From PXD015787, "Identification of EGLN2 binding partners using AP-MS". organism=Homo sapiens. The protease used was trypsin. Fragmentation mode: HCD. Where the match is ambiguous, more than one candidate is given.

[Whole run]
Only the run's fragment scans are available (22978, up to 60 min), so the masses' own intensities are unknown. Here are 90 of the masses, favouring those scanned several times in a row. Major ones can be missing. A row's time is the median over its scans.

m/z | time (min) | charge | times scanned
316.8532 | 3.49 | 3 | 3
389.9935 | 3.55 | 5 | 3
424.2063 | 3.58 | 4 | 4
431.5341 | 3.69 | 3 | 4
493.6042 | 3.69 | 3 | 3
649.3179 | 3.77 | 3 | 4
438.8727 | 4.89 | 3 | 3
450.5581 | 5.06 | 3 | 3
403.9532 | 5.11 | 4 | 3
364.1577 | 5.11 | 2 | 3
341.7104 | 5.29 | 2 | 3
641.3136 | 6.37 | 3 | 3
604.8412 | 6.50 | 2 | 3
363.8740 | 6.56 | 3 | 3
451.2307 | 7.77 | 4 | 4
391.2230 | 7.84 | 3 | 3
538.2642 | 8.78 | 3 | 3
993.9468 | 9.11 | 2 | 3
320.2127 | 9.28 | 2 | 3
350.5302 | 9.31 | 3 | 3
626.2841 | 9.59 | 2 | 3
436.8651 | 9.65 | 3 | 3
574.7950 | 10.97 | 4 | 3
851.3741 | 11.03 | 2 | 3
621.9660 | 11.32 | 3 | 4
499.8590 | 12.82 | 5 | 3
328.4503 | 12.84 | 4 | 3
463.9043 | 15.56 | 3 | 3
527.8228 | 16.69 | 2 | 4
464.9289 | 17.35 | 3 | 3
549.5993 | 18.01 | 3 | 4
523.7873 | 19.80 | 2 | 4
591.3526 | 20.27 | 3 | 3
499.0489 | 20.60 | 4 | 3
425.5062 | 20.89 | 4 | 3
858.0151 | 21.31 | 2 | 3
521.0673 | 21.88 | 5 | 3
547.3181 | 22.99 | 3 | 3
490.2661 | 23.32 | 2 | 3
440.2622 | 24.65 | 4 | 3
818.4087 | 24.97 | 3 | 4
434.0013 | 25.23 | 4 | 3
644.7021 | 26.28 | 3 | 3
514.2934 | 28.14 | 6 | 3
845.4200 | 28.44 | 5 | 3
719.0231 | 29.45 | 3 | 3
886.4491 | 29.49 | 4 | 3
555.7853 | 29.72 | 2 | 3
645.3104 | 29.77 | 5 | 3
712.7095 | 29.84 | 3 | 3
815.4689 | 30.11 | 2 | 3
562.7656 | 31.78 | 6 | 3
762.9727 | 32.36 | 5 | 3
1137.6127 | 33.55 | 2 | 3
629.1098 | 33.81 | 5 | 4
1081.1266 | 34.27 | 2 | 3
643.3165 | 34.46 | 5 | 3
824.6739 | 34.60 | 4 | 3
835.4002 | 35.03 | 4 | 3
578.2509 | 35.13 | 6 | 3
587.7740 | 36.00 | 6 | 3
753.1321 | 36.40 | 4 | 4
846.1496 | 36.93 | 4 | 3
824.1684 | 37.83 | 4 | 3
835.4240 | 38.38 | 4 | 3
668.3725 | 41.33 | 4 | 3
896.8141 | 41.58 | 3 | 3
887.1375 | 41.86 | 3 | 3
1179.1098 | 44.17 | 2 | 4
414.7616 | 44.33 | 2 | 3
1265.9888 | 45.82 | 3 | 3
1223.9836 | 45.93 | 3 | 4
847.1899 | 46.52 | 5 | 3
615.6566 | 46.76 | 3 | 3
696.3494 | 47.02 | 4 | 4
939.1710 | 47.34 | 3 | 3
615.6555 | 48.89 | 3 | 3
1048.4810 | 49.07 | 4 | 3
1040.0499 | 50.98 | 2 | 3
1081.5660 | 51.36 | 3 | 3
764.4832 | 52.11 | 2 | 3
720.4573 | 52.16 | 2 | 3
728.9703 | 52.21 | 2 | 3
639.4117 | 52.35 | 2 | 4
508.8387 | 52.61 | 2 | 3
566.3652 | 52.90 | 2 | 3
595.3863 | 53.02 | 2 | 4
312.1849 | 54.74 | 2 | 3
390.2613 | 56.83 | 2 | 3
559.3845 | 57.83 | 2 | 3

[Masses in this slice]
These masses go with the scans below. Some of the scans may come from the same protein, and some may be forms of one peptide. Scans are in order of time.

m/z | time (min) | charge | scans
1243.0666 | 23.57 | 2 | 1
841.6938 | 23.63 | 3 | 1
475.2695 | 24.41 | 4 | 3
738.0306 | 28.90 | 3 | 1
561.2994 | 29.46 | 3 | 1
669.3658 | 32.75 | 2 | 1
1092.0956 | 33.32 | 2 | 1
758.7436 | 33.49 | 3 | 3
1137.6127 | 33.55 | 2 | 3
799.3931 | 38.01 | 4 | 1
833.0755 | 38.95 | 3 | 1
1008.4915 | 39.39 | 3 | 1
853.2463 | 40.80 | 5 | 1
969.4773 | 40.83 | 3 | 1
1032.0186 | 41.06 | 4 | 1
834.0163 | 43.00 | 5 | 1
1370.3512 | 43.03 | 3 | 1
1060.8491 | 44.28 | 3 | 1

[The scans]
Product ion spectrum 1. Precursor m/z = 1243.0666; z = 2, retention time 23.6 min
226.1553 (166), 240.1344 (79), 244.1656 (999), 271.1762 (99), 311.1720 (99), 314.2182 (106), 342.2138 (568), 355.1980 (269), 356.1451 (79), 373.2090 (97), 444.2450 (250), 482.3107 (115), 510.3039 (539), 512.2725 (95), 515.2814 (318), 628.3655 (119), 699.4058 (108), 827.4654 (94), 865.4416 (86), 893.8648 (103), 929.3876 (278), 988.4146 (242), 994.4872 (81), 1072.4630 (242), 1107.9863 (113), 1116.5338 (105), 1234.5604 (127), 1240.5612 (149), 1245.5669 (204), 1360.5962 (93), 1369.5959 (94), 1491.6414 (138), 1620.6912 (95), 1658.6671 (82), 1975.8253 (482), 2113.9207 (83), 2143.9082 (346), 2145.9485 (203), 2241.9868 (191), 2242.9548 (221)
Candidate peptides:
  KAAAPAPEEEMDEC(cam)EQALAAEPK, probability 99%
Peaks accounted for:
y2-H2O 226.16
AAP internal 240.13
y2 244.17
b3 271.18
AAAP internal 311.17
a4 314.22
b4 342.21
y3-H2O 355.20
PEE internal 356.15
y3 373.21
y4 444.25
a6 482.31
b6 510.30
y5 515.28
y6 628.37
y7 699.41
y8 827.47
b9 865.44
b16 2+ 893.86
b17 2+ 929.39
y17 2+ 988.41
b10 994.49
y19 2+ 1072.46
y20 2+ 1107.99
y10 1116.53
precursor-NH3 2+ 1234.56
b12 1240.56
y11 1245.57
y12 1360.60
b13 1369.60
y13 1491.64
y14 1620.69
b15 1658.67
y17 1975.83
y19 2143.91
b21 2241.99

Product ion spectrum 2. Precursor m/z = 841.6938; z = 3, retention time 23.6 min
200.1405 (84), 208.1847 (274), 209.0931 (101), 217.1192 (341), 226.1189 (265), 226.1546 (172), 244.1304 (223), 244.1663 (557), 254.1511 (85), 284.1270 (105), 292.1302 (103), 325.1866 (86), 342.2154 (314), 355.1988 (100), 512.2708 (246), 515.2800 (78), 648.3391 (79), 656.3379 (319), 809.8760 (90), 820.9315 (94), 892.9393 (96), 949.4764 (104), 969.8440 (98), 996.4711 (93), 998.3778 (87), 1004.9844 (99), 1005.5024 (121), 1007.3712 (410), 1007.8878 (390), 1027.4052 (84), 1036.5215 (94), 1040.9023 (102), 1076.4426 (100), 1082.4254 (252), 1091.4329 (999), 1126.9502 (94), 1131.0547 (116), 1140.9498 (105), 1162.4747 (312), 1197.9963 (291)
Candidate peptides:
  KAAAPAPEEEMDEC(cam)EQALAAEPK plus a calcium ion in place of two protons (+37.947 Da), site not determined, probability 40%
Peaks accounted for:
b2 200.14
y2-H2O 226.15
y2 244.17
b3-NH3 254.15
b4-NH3 325.19
b4 342.22
y3-H2O 355.20
y5 515.28
y17-H2O 2+ 998.38
y17 2+ 1007.37
y19-H2O 2+ 1082.43
y19 2+ 1091.43
y20 2+ 1126.95
y21 2+ 1162.47
y22 2+ 1198.00

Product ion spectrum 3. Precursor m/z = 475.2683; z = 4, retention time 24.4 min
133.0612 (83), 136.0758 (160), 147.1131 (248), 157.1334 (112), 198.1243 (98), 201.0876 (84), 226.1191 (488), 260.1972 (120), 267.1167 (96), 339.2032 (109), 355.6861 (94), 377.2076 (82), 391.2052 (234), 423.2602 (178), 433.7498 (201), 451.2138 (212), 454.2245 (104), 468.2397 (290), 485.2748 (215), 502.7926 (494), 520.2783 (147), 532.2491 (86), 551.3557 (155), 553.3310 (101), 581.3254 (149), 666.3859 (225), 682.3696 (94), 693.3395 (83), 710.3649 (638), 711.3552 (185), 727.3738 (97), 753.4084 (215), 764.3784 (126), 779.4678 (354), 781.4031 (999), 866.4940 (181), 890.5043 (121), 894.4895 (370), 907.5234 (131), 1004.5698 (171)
Candidate peptides: no peptide assigned

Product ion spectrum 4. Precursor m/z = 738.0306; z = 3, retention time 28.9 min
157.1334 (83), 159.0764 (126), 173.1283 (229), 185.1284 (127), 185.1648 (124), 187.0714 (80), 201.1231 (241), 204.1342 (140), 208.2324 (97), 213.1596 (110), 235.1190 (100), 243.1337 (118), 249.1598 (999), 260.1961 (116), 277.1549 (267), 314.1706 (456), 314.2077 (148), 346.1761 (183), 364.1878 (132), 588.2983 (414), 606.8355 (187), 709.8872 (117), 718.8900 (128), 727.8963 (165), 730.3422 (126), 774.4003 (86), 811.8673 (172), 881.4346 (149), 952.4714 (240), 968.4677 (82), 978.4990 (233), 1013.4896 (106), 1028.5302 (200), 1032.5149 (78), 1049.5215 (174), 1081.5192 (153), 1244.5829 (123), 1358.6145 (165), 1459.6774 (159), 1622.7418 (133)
Candidate peptides:
  YISLIYTNYEAGKDDYVK(cam), probability 50%
  YISLIYTNYEAGK(cam)DDYVK, probability 10%
  YISLIYTNYEAGKDD(cam)YVK, probability 5%
  YISLIYTNYEAGKD(cam)DYVK, probability 5%
Peaks accounted for (top candidate):
IS-CO internal 173.13
IS internal 201.12
y1 204.13
a2 249.16
b2 277.15
ISL internal 314.21
b3-H2O 346.18
b3 364.19
y12 2+ 730.34
y13 2+ 811.87
y7 881.43
y8 952.47
y16 2+ 968.47
y9 1081.52
y10 1244.58
y11 1358.61
y12 1459.68
y13 1622.74

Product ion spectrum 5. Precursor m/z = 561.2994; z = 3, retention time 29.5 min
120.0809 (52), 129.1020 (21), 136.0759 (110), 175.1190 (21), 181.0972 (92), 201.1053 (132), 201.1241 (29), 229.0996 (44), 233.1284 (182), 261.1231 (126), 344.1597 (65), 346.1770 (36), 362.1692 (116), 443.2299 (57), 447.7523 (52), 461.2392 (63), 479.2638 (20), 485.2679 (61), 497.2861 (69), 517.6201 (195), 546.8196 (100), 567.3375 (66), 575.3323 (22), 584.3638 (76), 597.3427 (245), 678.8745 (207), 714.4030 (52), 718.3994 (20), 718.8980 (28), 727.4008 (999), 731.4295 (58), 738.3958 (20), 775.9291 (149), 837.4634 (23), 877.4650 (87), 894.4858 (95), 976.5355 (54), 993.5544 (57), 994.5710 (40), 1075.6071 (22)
Candidate peptides:
  MPPYTVVYFPVRGR, probability 99%
Peaks accounted for:
immonium F 120.08
immonium Y 136.08
y1 175.12
a2 201.11
TV internal 201.12
b2 229.10
PY-CO internal 233.13
PY internal 261.12
PYT-H2O internal 344.16
PYT internal 362.17
y7 2+ 447.75
PYTV internal 461.24
y12 3+ 485.27
y8 2+ 497.29
y13 3+ 517.62
y9 2+ 546.82
y5-NH3 567.34
y5 584.36
y10 2+ 597.34
y11 2+ 678.87
y6-NH3 714.40
y12-H2O 2+ 718.40
y12-NH3 2+ 718.90
y12 2+ 727.40
y6 731.43
y13 2+ 775.93
y7-NH3 877.47
y7 894.49
y8-NH3 976.54
y8 993.55
y9-NH3 1075.61

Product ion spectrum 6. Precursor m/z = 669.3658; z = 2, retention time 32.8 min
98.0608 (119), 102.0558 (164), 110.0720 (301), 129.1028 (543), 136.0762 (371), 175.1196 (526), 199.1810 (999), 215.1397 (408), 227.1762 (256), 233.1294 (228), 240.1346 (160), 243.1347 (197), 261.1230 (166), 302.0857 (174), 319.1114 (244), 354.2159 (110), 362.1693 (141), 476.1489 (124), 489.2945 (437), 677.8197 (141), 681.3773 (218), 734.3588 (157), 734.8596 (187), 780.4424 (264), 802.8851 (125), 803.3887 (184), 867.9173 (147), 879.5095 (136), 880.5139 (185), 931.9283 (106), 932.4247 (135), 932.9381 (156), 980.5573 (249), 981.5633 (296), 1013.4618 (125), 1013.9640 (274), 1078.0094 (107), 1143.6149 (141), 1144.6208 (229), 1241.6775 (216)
Candidate peptides:
  PPYTVVYFPVR, probability 99%
Peaks accounted for:
immonium Y 136.08
y1 175.12
y3-NH3 354.22
PYT internal 362.17
y5 681.38
y6 780.44
y7 879.51
y8 980.56
y8 13C 981.56
y9 1143.61

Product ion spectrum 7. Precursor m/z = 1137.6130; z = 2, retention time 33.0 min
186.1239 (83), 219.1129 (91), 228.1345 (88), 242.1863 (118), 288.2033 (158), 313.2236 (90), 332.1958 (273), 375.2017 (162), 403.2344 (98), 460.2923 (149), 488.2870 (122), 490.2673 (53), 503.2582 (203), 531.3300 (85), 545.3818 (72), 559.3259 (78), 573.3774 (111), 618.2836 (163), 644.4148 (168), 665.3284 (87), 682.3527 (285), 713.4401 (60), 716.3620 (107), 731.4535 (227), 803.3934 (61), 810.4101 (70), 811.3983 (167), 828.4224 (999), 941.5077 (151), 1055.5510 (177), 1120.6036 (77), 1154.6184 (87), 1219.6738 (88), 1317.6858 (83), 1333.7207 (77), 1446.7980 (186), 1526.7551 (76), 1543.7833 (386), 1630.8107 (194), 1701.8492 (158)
Candidate peptides:
  LKAFLASPEYVNLPIN(deam)GNGKQ, probability 90%
  LKAFLASPEYVNLPINGN(deam)GKQ, probability 5%
Peaks accounted for (top candidate):
GK internal 186.12
AF internal 219.11
NL internal 228.13
b2 242.19
b3 313.22
y3 332.20
AFLA internal 403.23
b4 460.29
YVNL internal 490.27
y5 503.26
a5 545.38
b5 573.38
y6 618.28
b6 644.41
b7-H2O 713.44
PEYVNL internal 716.36
b7 731.45
y8-NH3 811.40
y8 828.42
y9 941.51
y10 1055.55
b10 1120.60
y11 1154.62
b11 1219.67
y12 1317.69
b12 1333.72
b13 1446.80
y14-NH3 1526.76
y14 1543.78
y15 1630.81
y16 1701.85

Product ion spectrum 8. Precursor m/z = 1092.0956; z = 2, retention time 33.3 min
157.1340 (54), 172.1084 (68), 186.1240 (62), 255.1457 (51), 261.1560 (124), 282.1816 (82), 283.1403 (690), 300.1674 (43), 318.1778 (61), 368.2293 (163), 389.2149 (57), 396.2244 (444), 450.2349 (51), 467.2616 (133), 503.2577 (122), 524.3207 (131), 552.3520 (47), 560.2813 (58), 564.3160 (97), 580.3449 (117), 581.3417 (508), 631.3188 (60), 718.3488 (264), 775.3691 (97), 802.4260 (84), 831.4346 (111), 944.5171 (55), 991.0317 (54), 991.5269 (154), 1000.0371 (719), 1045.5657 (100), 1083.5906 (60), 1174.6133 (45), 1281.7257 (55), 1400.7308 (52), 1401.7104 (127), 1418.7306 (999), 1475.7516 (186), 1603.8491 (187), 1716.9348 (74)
Candidate peptides:
  ALPGQLK(cam)PFETLLSQNQGGK, probability 75%
Peaks accounted for:
a2 157.13
y2-H2O 186.12
y3 261.16
b3 282.18
PGQ internal 283.14
y4 389.21
LPGQ internal 396.22
b5-NH3 450.23
b5 467.26
y5 503.26
QLK(cam)P internal 524.32
a6 552.35
b6 580.34
PGQLK(cam) internal 581.34
y6 631.32
y7 718.35
y14 2+ 802.43
y8 831.43
y9 944.52
y18-H2O 2+ 991.03
y18-NH3 2+ 991.53
y18 2+ 1000.04
y10 1045.57
precursor-NH3 2+ 1083.59
y11 1174.61
y13-H2O 1400.73
y13-NH3 1401.71
y13 1418.73
y14 1603.85
y15 1716.93

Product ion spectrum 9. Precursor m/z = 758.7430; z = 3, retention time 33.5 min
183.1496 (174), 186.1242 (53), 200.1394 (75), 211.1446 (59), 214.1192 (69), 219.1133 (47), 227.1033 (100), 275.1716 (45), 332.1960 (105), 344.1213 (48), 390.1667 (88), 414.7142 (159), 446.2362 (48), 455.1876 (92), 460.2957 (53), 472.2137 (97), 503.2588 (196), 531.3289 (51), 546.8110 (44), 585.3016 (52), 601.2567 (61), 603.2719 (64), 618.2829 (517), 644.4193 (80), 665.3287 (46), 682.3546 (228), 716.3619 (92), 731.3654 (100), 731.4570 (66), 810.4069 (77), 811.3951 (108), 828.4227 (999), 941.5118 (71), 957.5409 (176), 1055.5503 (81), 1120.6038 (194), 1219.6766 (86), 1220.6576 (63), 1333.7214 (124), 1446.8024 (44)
The same neutral mass as scan 7, at another charge and at about the same time. Shared peaks include scan 7's b12, b13, y3, y5, y6, y8, y9 and y10.
Candidate peptides:
  LKAFLASPEYVNLPIN(deam)GNGKQ, probability 98%
Peaks accounted for:
LP-CO internal 183.15
GK internal 186.12
KA internal 200.14
LP internal 211.14
VN internal 214.12
AF internal 219.11
PE internal 227.10
y2 275.17
y3 332.20
N(deam)GNG internal 344.12
PEY internal 390.17
y8 2+ 414.71
y4 446.24
b4 460.30
y5 503.26
y6-NH3 601.26
y6 618.28
b6 644.42
PEYVNL internal 716.36
y7 731.37
b7 731.46
y8-NH3 811.40
y8 828.42
y9 941.51
b9 957.54
y10 1055.55
b10 1120.60
b11 1219.68
b12 1333.72
b13 1446.80

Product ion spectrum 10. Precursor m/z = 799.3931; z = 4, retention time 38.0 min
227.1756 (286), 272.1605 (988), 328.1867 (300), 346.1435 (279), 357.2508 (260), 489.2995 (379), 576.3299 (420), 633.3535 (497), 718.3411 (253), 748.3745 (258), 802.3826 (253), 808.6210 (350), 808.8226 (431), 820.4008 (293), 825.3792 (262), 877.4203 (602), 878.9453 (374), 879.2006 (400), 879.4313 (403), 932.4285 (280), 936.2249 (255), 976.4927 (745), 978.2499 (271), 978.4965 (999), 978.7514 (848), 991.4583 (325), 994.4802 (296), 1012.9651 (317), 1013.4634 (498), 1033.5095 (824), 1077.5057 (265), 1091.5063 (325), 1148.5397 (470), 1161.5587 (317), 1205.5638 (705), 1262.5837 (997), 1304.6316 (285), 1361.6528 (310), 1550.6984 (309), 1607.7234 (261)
Candidate peptides: none found

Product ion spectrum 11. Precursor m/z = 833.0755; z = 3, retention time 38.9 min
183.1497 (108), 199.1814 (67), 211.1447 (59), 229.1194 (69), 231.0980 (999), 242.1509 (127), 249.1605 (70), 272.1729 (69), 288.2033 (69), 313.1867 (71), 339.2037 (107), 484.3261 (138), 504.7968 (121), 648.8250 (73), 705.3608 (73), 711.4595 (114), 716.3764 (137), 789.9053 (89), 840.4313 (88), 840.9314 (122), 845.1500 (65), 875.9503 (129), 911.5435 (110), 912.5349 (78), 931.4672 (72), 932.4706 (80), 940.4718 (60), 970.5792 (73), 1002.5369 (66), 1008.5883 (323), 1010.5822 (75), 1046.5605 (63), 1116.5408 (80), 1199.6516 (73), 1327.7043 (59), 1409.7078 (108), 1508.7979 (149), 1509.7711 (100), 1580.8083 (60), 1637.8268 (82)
Candidate peptides:
  VAAAMENPNLREIVEQC(cam)VLEPD, probability 90%
Peaks accounted for:
y2 231.10
b3 242.15
b4 313.19
b12 2+ 648.83
b13 2+ 705.36
b13 1409.71
b14 1508.80
b15 1637.83

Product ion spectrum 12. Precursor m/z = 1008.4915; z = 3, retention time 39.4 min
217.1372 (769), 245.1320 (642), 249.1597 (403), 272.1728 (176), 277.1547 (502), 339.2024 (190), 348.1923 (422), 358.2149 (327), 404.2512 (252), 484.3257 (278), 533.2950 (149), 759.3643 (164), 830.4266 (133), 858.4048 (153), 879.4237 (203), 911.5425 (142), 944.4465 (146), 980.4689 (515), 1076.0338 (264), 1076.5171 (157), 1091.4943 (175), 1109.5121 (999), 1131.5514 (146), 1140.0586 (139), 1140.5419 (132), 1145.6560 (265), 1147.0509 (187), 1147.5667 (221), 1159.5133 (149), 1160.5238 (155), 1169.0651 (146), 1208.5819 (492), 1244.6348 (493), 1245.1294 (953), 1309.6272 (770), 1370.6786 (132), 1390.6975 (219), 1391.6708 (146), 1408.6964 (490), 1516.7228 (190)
Candidate peptides:
  MLLADQGQSWKEEVVTVETW(diox)QEGSLK, probability 40%
Peaks accounted for:
a2 217.14
b2 245.13
b3 358.21
y4 404.25
y5 533.30
y7 879.42
b9 944.45
y8 980.47
y9-H2O 1091.49
y9 1109.51
y10 1208.58
y11 1309.63
y12-H2O 1390.70
y12-NH3 1391.67
y12 1408.70
b13 1516.72

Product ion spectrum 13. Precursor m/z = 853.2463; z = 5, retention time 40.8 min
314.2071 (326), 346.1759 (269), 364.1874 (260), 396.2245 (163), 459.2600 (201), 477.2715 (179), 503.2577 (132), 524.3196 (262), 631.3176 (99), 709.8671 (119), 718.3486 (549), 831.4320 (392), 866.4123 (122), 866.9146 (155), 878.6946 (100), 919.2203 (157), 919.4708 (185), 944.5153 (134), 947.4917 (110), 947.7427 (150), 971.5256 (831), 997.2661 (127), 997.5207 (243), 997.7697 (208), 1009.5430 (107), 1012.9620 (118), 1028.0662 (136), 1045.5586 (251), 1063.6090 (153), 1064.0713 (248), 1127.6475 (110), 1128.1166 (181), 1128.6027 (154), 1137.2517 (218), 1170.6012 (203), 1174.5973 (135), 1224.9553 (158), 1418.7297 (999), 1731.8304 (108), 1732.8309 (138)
Candidate peptides:
  YISLIYTNYEAGKDDYVKALPGQLKPFETLLSQNQGGK, probability 90%
Peaks accounted for:
ISL internal 314.21
b3-H2O 346.18
b3 364.19
LPGQ internal 396.22
b4-H2O 459.26
b4 477.27
y5 503.26
PGQLK internal 524.32
y6 631.32
y13 2+ 709.87
y7 718.35
y8 831.43
y9 944.52
y18 2+ 971.53
y19 2+ 1028.07
y10 1045.56
y32 3+ 1170.60
y11 1174.60
y33 3+ 1224.96
y13 1418.73

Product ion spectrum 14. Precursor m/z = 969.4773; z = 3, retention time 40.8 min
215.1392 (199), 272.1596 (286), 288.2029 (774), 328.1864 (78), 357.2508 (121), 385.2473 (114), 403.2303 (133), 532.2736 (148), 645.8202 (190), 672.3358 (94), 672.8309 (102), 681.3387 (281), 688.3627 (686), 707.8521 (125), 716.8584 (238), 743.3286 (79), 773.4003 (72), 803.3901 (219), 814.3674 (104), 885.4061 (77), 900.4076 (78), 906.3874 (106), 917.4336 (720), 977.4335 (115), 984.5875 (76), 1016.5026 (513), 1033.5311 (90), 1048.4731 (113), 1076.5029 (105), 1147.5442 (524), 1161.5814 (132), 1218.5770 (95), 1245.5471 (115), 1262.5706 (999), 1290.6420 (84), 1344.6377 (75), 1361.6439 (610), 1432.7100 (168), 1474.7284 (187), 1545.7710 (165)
Candidate peptides:
  TLGLYGK(cam)DQQEAALVDMVNDGVEDLR, probability 45%
  TLGLYGKD(cam)QQEAALVDMVNDGVEDLR, probability 25%
Peaks accounted for (top candidate):
b2 215.14
b3 272.16
y2 288.20
LVD internal 328.19
a4 357.25
b4 385.25
y3 403.23
y4 532.27
b11 2+ 645.82
b12-H2O 2+ 672.34
b12-NH3 2+ 672.83
b12 2+ 681.34
y6 688.36
b13-H2O 2+ 707.85
b13 2+ 716.86
b14 2+ 773.40
y7 803.39
y8-NH3 900.41
y8 917.43
y9 1016.50
b9 1033.53
y10 1147.54
b10 1161.58
y11-NH3 1245.55
y11 1262.57
b11 1290.64
b12-NH3 1344.64
b13 1432.71
y13 1474.73

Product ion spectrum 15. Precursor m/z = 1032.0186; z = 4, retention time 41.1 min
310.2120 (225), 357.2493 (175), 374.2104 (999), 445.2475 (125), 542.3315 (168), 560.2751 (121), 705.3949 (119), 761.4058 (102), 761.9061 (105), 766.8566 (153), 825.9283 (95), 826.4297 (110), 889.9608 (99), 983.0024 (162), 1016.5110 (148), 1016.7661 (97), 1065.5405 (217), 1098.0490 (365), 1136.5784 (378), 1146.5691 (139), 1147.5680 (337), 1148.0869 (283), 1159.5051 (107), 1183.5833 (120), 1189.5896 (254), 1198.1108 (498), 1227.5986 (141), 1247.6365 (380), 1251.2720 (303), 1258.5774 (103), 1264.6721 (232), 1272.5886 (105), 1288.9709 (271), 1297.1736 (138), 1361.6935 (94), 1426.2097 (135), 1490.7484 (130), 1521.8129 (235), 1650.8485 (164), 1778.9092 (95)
Candidate peptides:
  M(ox)LLADQGQSWKEEVVTVETWQEGSLKASC(cam)LYGQLPK, probability 99%
Peaks accounted for:
b3-CH4SO 310.21
y3 357.25
b3 374.21
b4 445.25
y5 542.33
b5 560.28
y6 705.39
y14 2+ 761.41
y14 2+ 13C 761.91
b13 2+ 766.86
y15 2+ 825.93
y15 2+ 13C 826.43
y16 2+ 889.96
y17 2+ 983.00
y9 1065.54
y19 2+ 1098.05
y10 1136.58
y30 3+ 1146.57
y20 2+ 1147.57
y21-NH3 2+ 1189.59
y21 2+ 1198.11
y32 3+ 1227.60
y22 2+ 1247.64
y33 3+ 1251.27
y11 1264.67
y34 3+ 1288.97
y23 2+ 1297.17
y24 2+ 1361.69
y25 2+ 1426.21
y14 1521.81
y15 1650.85
y16 1778.91

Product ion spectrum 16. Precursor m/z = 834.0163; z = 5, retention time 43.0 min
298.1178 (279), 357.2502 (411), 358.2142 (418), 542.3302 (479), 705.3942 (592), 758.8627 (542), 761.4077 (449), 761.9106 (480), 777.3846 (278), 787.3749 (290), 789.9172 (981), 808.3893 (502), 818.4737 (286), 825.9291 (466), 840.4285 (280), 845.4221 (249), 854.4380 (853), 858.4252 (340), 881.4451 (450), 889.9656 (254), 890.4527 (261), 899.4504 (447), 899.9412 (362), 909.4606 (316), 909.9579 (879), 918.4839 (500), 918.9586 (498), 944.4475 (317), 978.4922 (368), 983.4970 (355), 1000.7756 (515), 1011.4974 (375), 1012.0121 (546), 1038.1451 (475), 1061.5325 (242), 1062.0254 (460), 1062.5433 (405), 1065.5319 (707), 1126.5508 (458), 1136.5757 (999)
Relative to scan 15, the neutral mass is about 41.00 Da heavier. The peaks in common include scan 15's y3, y5, y6, y9 and y10.
Candidate peptides:
  MLLADQGQSWKEEVVTVETWQEGSLK(cam)ASC(cam)LYGQLPK, probability 55%
  MLLADQGQSWKEEVVTVETWQE(cam)GSLKASC(cam)LYGQLPK, probability 10%
Peaks accounted for (top candidate):
y3 357.25
b3 358.21
y5 542.33
y6 705.39
b13 2+ 758.86
y13 2+ 761.41
y13 2+ 13C 761.91
y14 2+ 789.92
b14 2+ 808.39
y7 818.47
y15-H2O 2+ 845.42
y15 2+ 854.44
b16-H2O 2+ 899.45
b16-NH3 2+ 899.94
y16-H2O 2+ 909.46
y16-NH3 2+ 909.96
y16 2+ 918.48
b9 944.45
y8 978.49
y17 2+ 1011.50
y18 2+ 1062.03
y9 1065.53
y19 2+ 1126.55
y10 1136.58

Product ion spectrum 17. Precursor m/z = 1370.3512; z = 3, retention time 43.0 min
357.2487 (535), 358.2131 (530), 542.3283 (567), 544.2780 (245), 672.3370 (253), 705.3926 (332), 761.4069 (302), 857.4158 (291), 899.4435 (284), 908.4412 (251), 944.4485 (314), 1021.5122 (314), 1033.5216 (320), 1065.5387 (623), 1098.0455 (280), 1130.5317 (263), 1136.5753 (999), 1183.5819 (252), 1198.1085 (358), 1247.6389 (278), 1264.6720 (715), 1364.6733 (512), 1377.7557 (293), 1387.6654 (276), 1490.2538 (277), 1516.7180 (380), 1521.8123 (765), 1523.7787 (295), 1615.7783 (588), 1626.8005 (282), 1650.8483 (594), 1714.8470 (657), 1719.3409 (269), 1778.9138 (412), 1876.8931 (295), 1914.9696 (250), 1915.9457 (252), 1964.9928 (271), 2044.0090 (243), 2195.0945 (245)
Against scan 15, this peptide measures about 16.01 Da lighter. Recurring here: scan 15's y11, y14, y14 2+, y15, y16, y19 2+, y21 2+ and y22 2+.
Candidate peptides:
  MLLADQGQSWKEEVVTVETWQEGSLKASC(cam)LYGQLPK, probability 98%
Peaks accounted for:
y3 357.25
b3 358.21
y5 542.33
b5 544.28
b6 672.34
y6 705.39
y14 2+ 761.41
b8 857.42
b16-H2O 2+ 899.44
b16 2+ 908.44
b9 944.45
y18 2+ 1033.52
y9 1065.54
y19 2+ 1098.05
b10 1130.53
y10 1136.58
y21 2+ 1198.11
y22 2+ 1247.64
y11 1264.67
precursor-NH3 3+ 1364.67
y12 1377.76
b12 1387.67
y26 2+ 1490.25
b13 1516.72
y14 1521.81
b14 1615.78
y28 2+ 1626.80
y15 1650.85
b15 1714.85
y30 2+ 1719.34
y16 1778.91
b33 2+ 1876.89
b17 1914.97
y17 1964.99
b18 2044.01
y19 2195.09

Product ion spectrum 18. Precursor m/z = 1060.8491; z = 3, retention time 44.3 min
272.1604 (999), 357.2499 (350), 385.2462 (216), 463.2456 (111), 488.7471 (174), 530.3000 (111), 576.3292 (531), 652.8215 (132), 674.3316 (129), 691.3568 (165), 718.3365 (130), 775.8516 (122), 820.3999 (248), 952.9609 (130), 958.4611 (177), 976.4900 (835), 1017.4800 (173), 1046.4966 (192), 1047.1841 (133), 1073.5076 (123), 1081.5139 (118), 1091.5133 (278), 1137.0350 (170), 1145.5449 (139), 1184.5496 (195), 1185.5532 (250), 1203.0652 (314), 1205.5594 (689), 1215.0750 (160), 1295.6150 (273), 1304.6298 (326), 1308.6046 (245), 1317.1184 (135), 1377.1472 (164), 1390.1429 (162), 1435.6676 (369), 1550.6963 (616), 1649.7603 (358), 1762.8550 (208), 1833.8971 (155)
Candidate peptides:
  TLGLYGK(carb)DQQEAALVDMVNDGVEDLRC(cam)K, probability 90%
Peaks accounted for:
b3 272.16
a4 357.25
b4 385.25
y3 463.25
y8 2+ 488.75
b5-H2O 530.30
y4 576.33
y11 2+ 652.82
b12 2+ 674.33
y5 691.36
y12 2+ 718.34
y13 2+ 775.85
y6 820.40
y17 2+ 952.96
y8 976.49
y18 2+ 1017.48
y9-H2O 1073.51
y19 2+ 1081.51
y9 1091.51
y20-NH3 2+ 1137.04
y20 2+ 1145.54
y21 2+ 1203.07
y10 1205.56
y11 1304.63
y23-NH3 2+ 1308.60
y23 2+ 1317.12
y24-NH3 2+ 1390.14
y12 1435.67
y13 1550.70
y14 1649.76
y15 1762.86
y16 1833.90

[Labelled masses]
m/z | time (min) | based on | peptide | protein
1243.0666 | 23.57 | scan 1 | KAAAPAPEEEMDEC(cam)EQALAAEPK | EEF1G
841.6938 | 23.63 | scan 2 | KAAAPAPEEEMDEC(cam)EQALAAEPK plus a calcium ion in place of two protons (+37.947 Da), site not determined (only a guess) | EEF1G, if the peptide is right
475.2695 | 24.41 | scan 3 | unassigned | -
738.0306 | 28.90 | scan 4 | YISLIYTNYEAGKDDYVK(cam) (only a guess) | GSTP1, if the peptide is right
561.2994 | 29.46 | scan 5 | MPPYTVVYFPVRGR | GSTP1
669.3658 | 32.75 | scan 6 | PPYTVVYFPVR | GSTP1
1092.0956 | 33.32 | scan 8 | ALPGQLK(cam)PFETLLSQNQGGK (uncertain) | GSTP1, if the peptide is right
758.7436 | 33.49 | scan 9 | LKAFLASPEYVNLPIN(deam)GNGKQ | GSTP1
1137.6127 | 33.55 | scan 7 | LKAFLASPEYVNLPIN(deam)GNGKQ (site uncertain) | GSTP1
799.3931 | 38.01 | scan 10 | unassigned | -
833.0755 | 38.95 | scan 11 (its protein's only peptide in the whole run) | VAAAMENPNLREIVEQC(cam)VLEPD | CIAO2A (rests on one peptide)
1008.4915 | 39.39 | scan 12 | MLLADQGQSWKEEVVTVETW(diox)QEGSLK (only a guess) | GSTP1, if the peptide is right
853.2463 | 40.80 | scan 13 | YISLIYTNYEAGKDDYVKALPGQLKPFETLLSQNQGGK | GSTP1
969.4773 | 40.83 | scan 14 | TLGLYGK(cam)DQQEAALVDMVNDGVEDLR (only a guess) | GSTP1, if the peptide is right
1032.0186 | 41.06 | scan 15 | M(ox)LLADQGQSWKEEVVTVETWQEGSLKASC(cam)LYGQLPK | GSTP1
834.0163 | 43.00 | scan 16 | MLLADQGQSWKEEVVTVETWQEGSLK(cam)ASC(cam)LYGQLPK (uncertain) | GSTP1, if the peptide is right
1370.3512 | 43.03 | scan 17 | MLLADQGQSWKEEVVTVETWQEGSLKASC(cam)LYGQLPK | GSTP1
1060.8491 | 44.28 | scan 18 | TLGLYGK(carb)DQQEAALVDMVNDGVEDLRC(cam)K | GSTP1

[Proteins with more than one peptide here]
- Scans 5, 6, 7, 9, 13, 15, 17 and 18: 6 peptides of Glutathione S-transferase P (GSTP1, P09211). These scans cover residues 1-14, 20-55, 76-141 and 190-210 of its 210 residues. Scans 4, 8, 12, 14 and 16 may belong here too.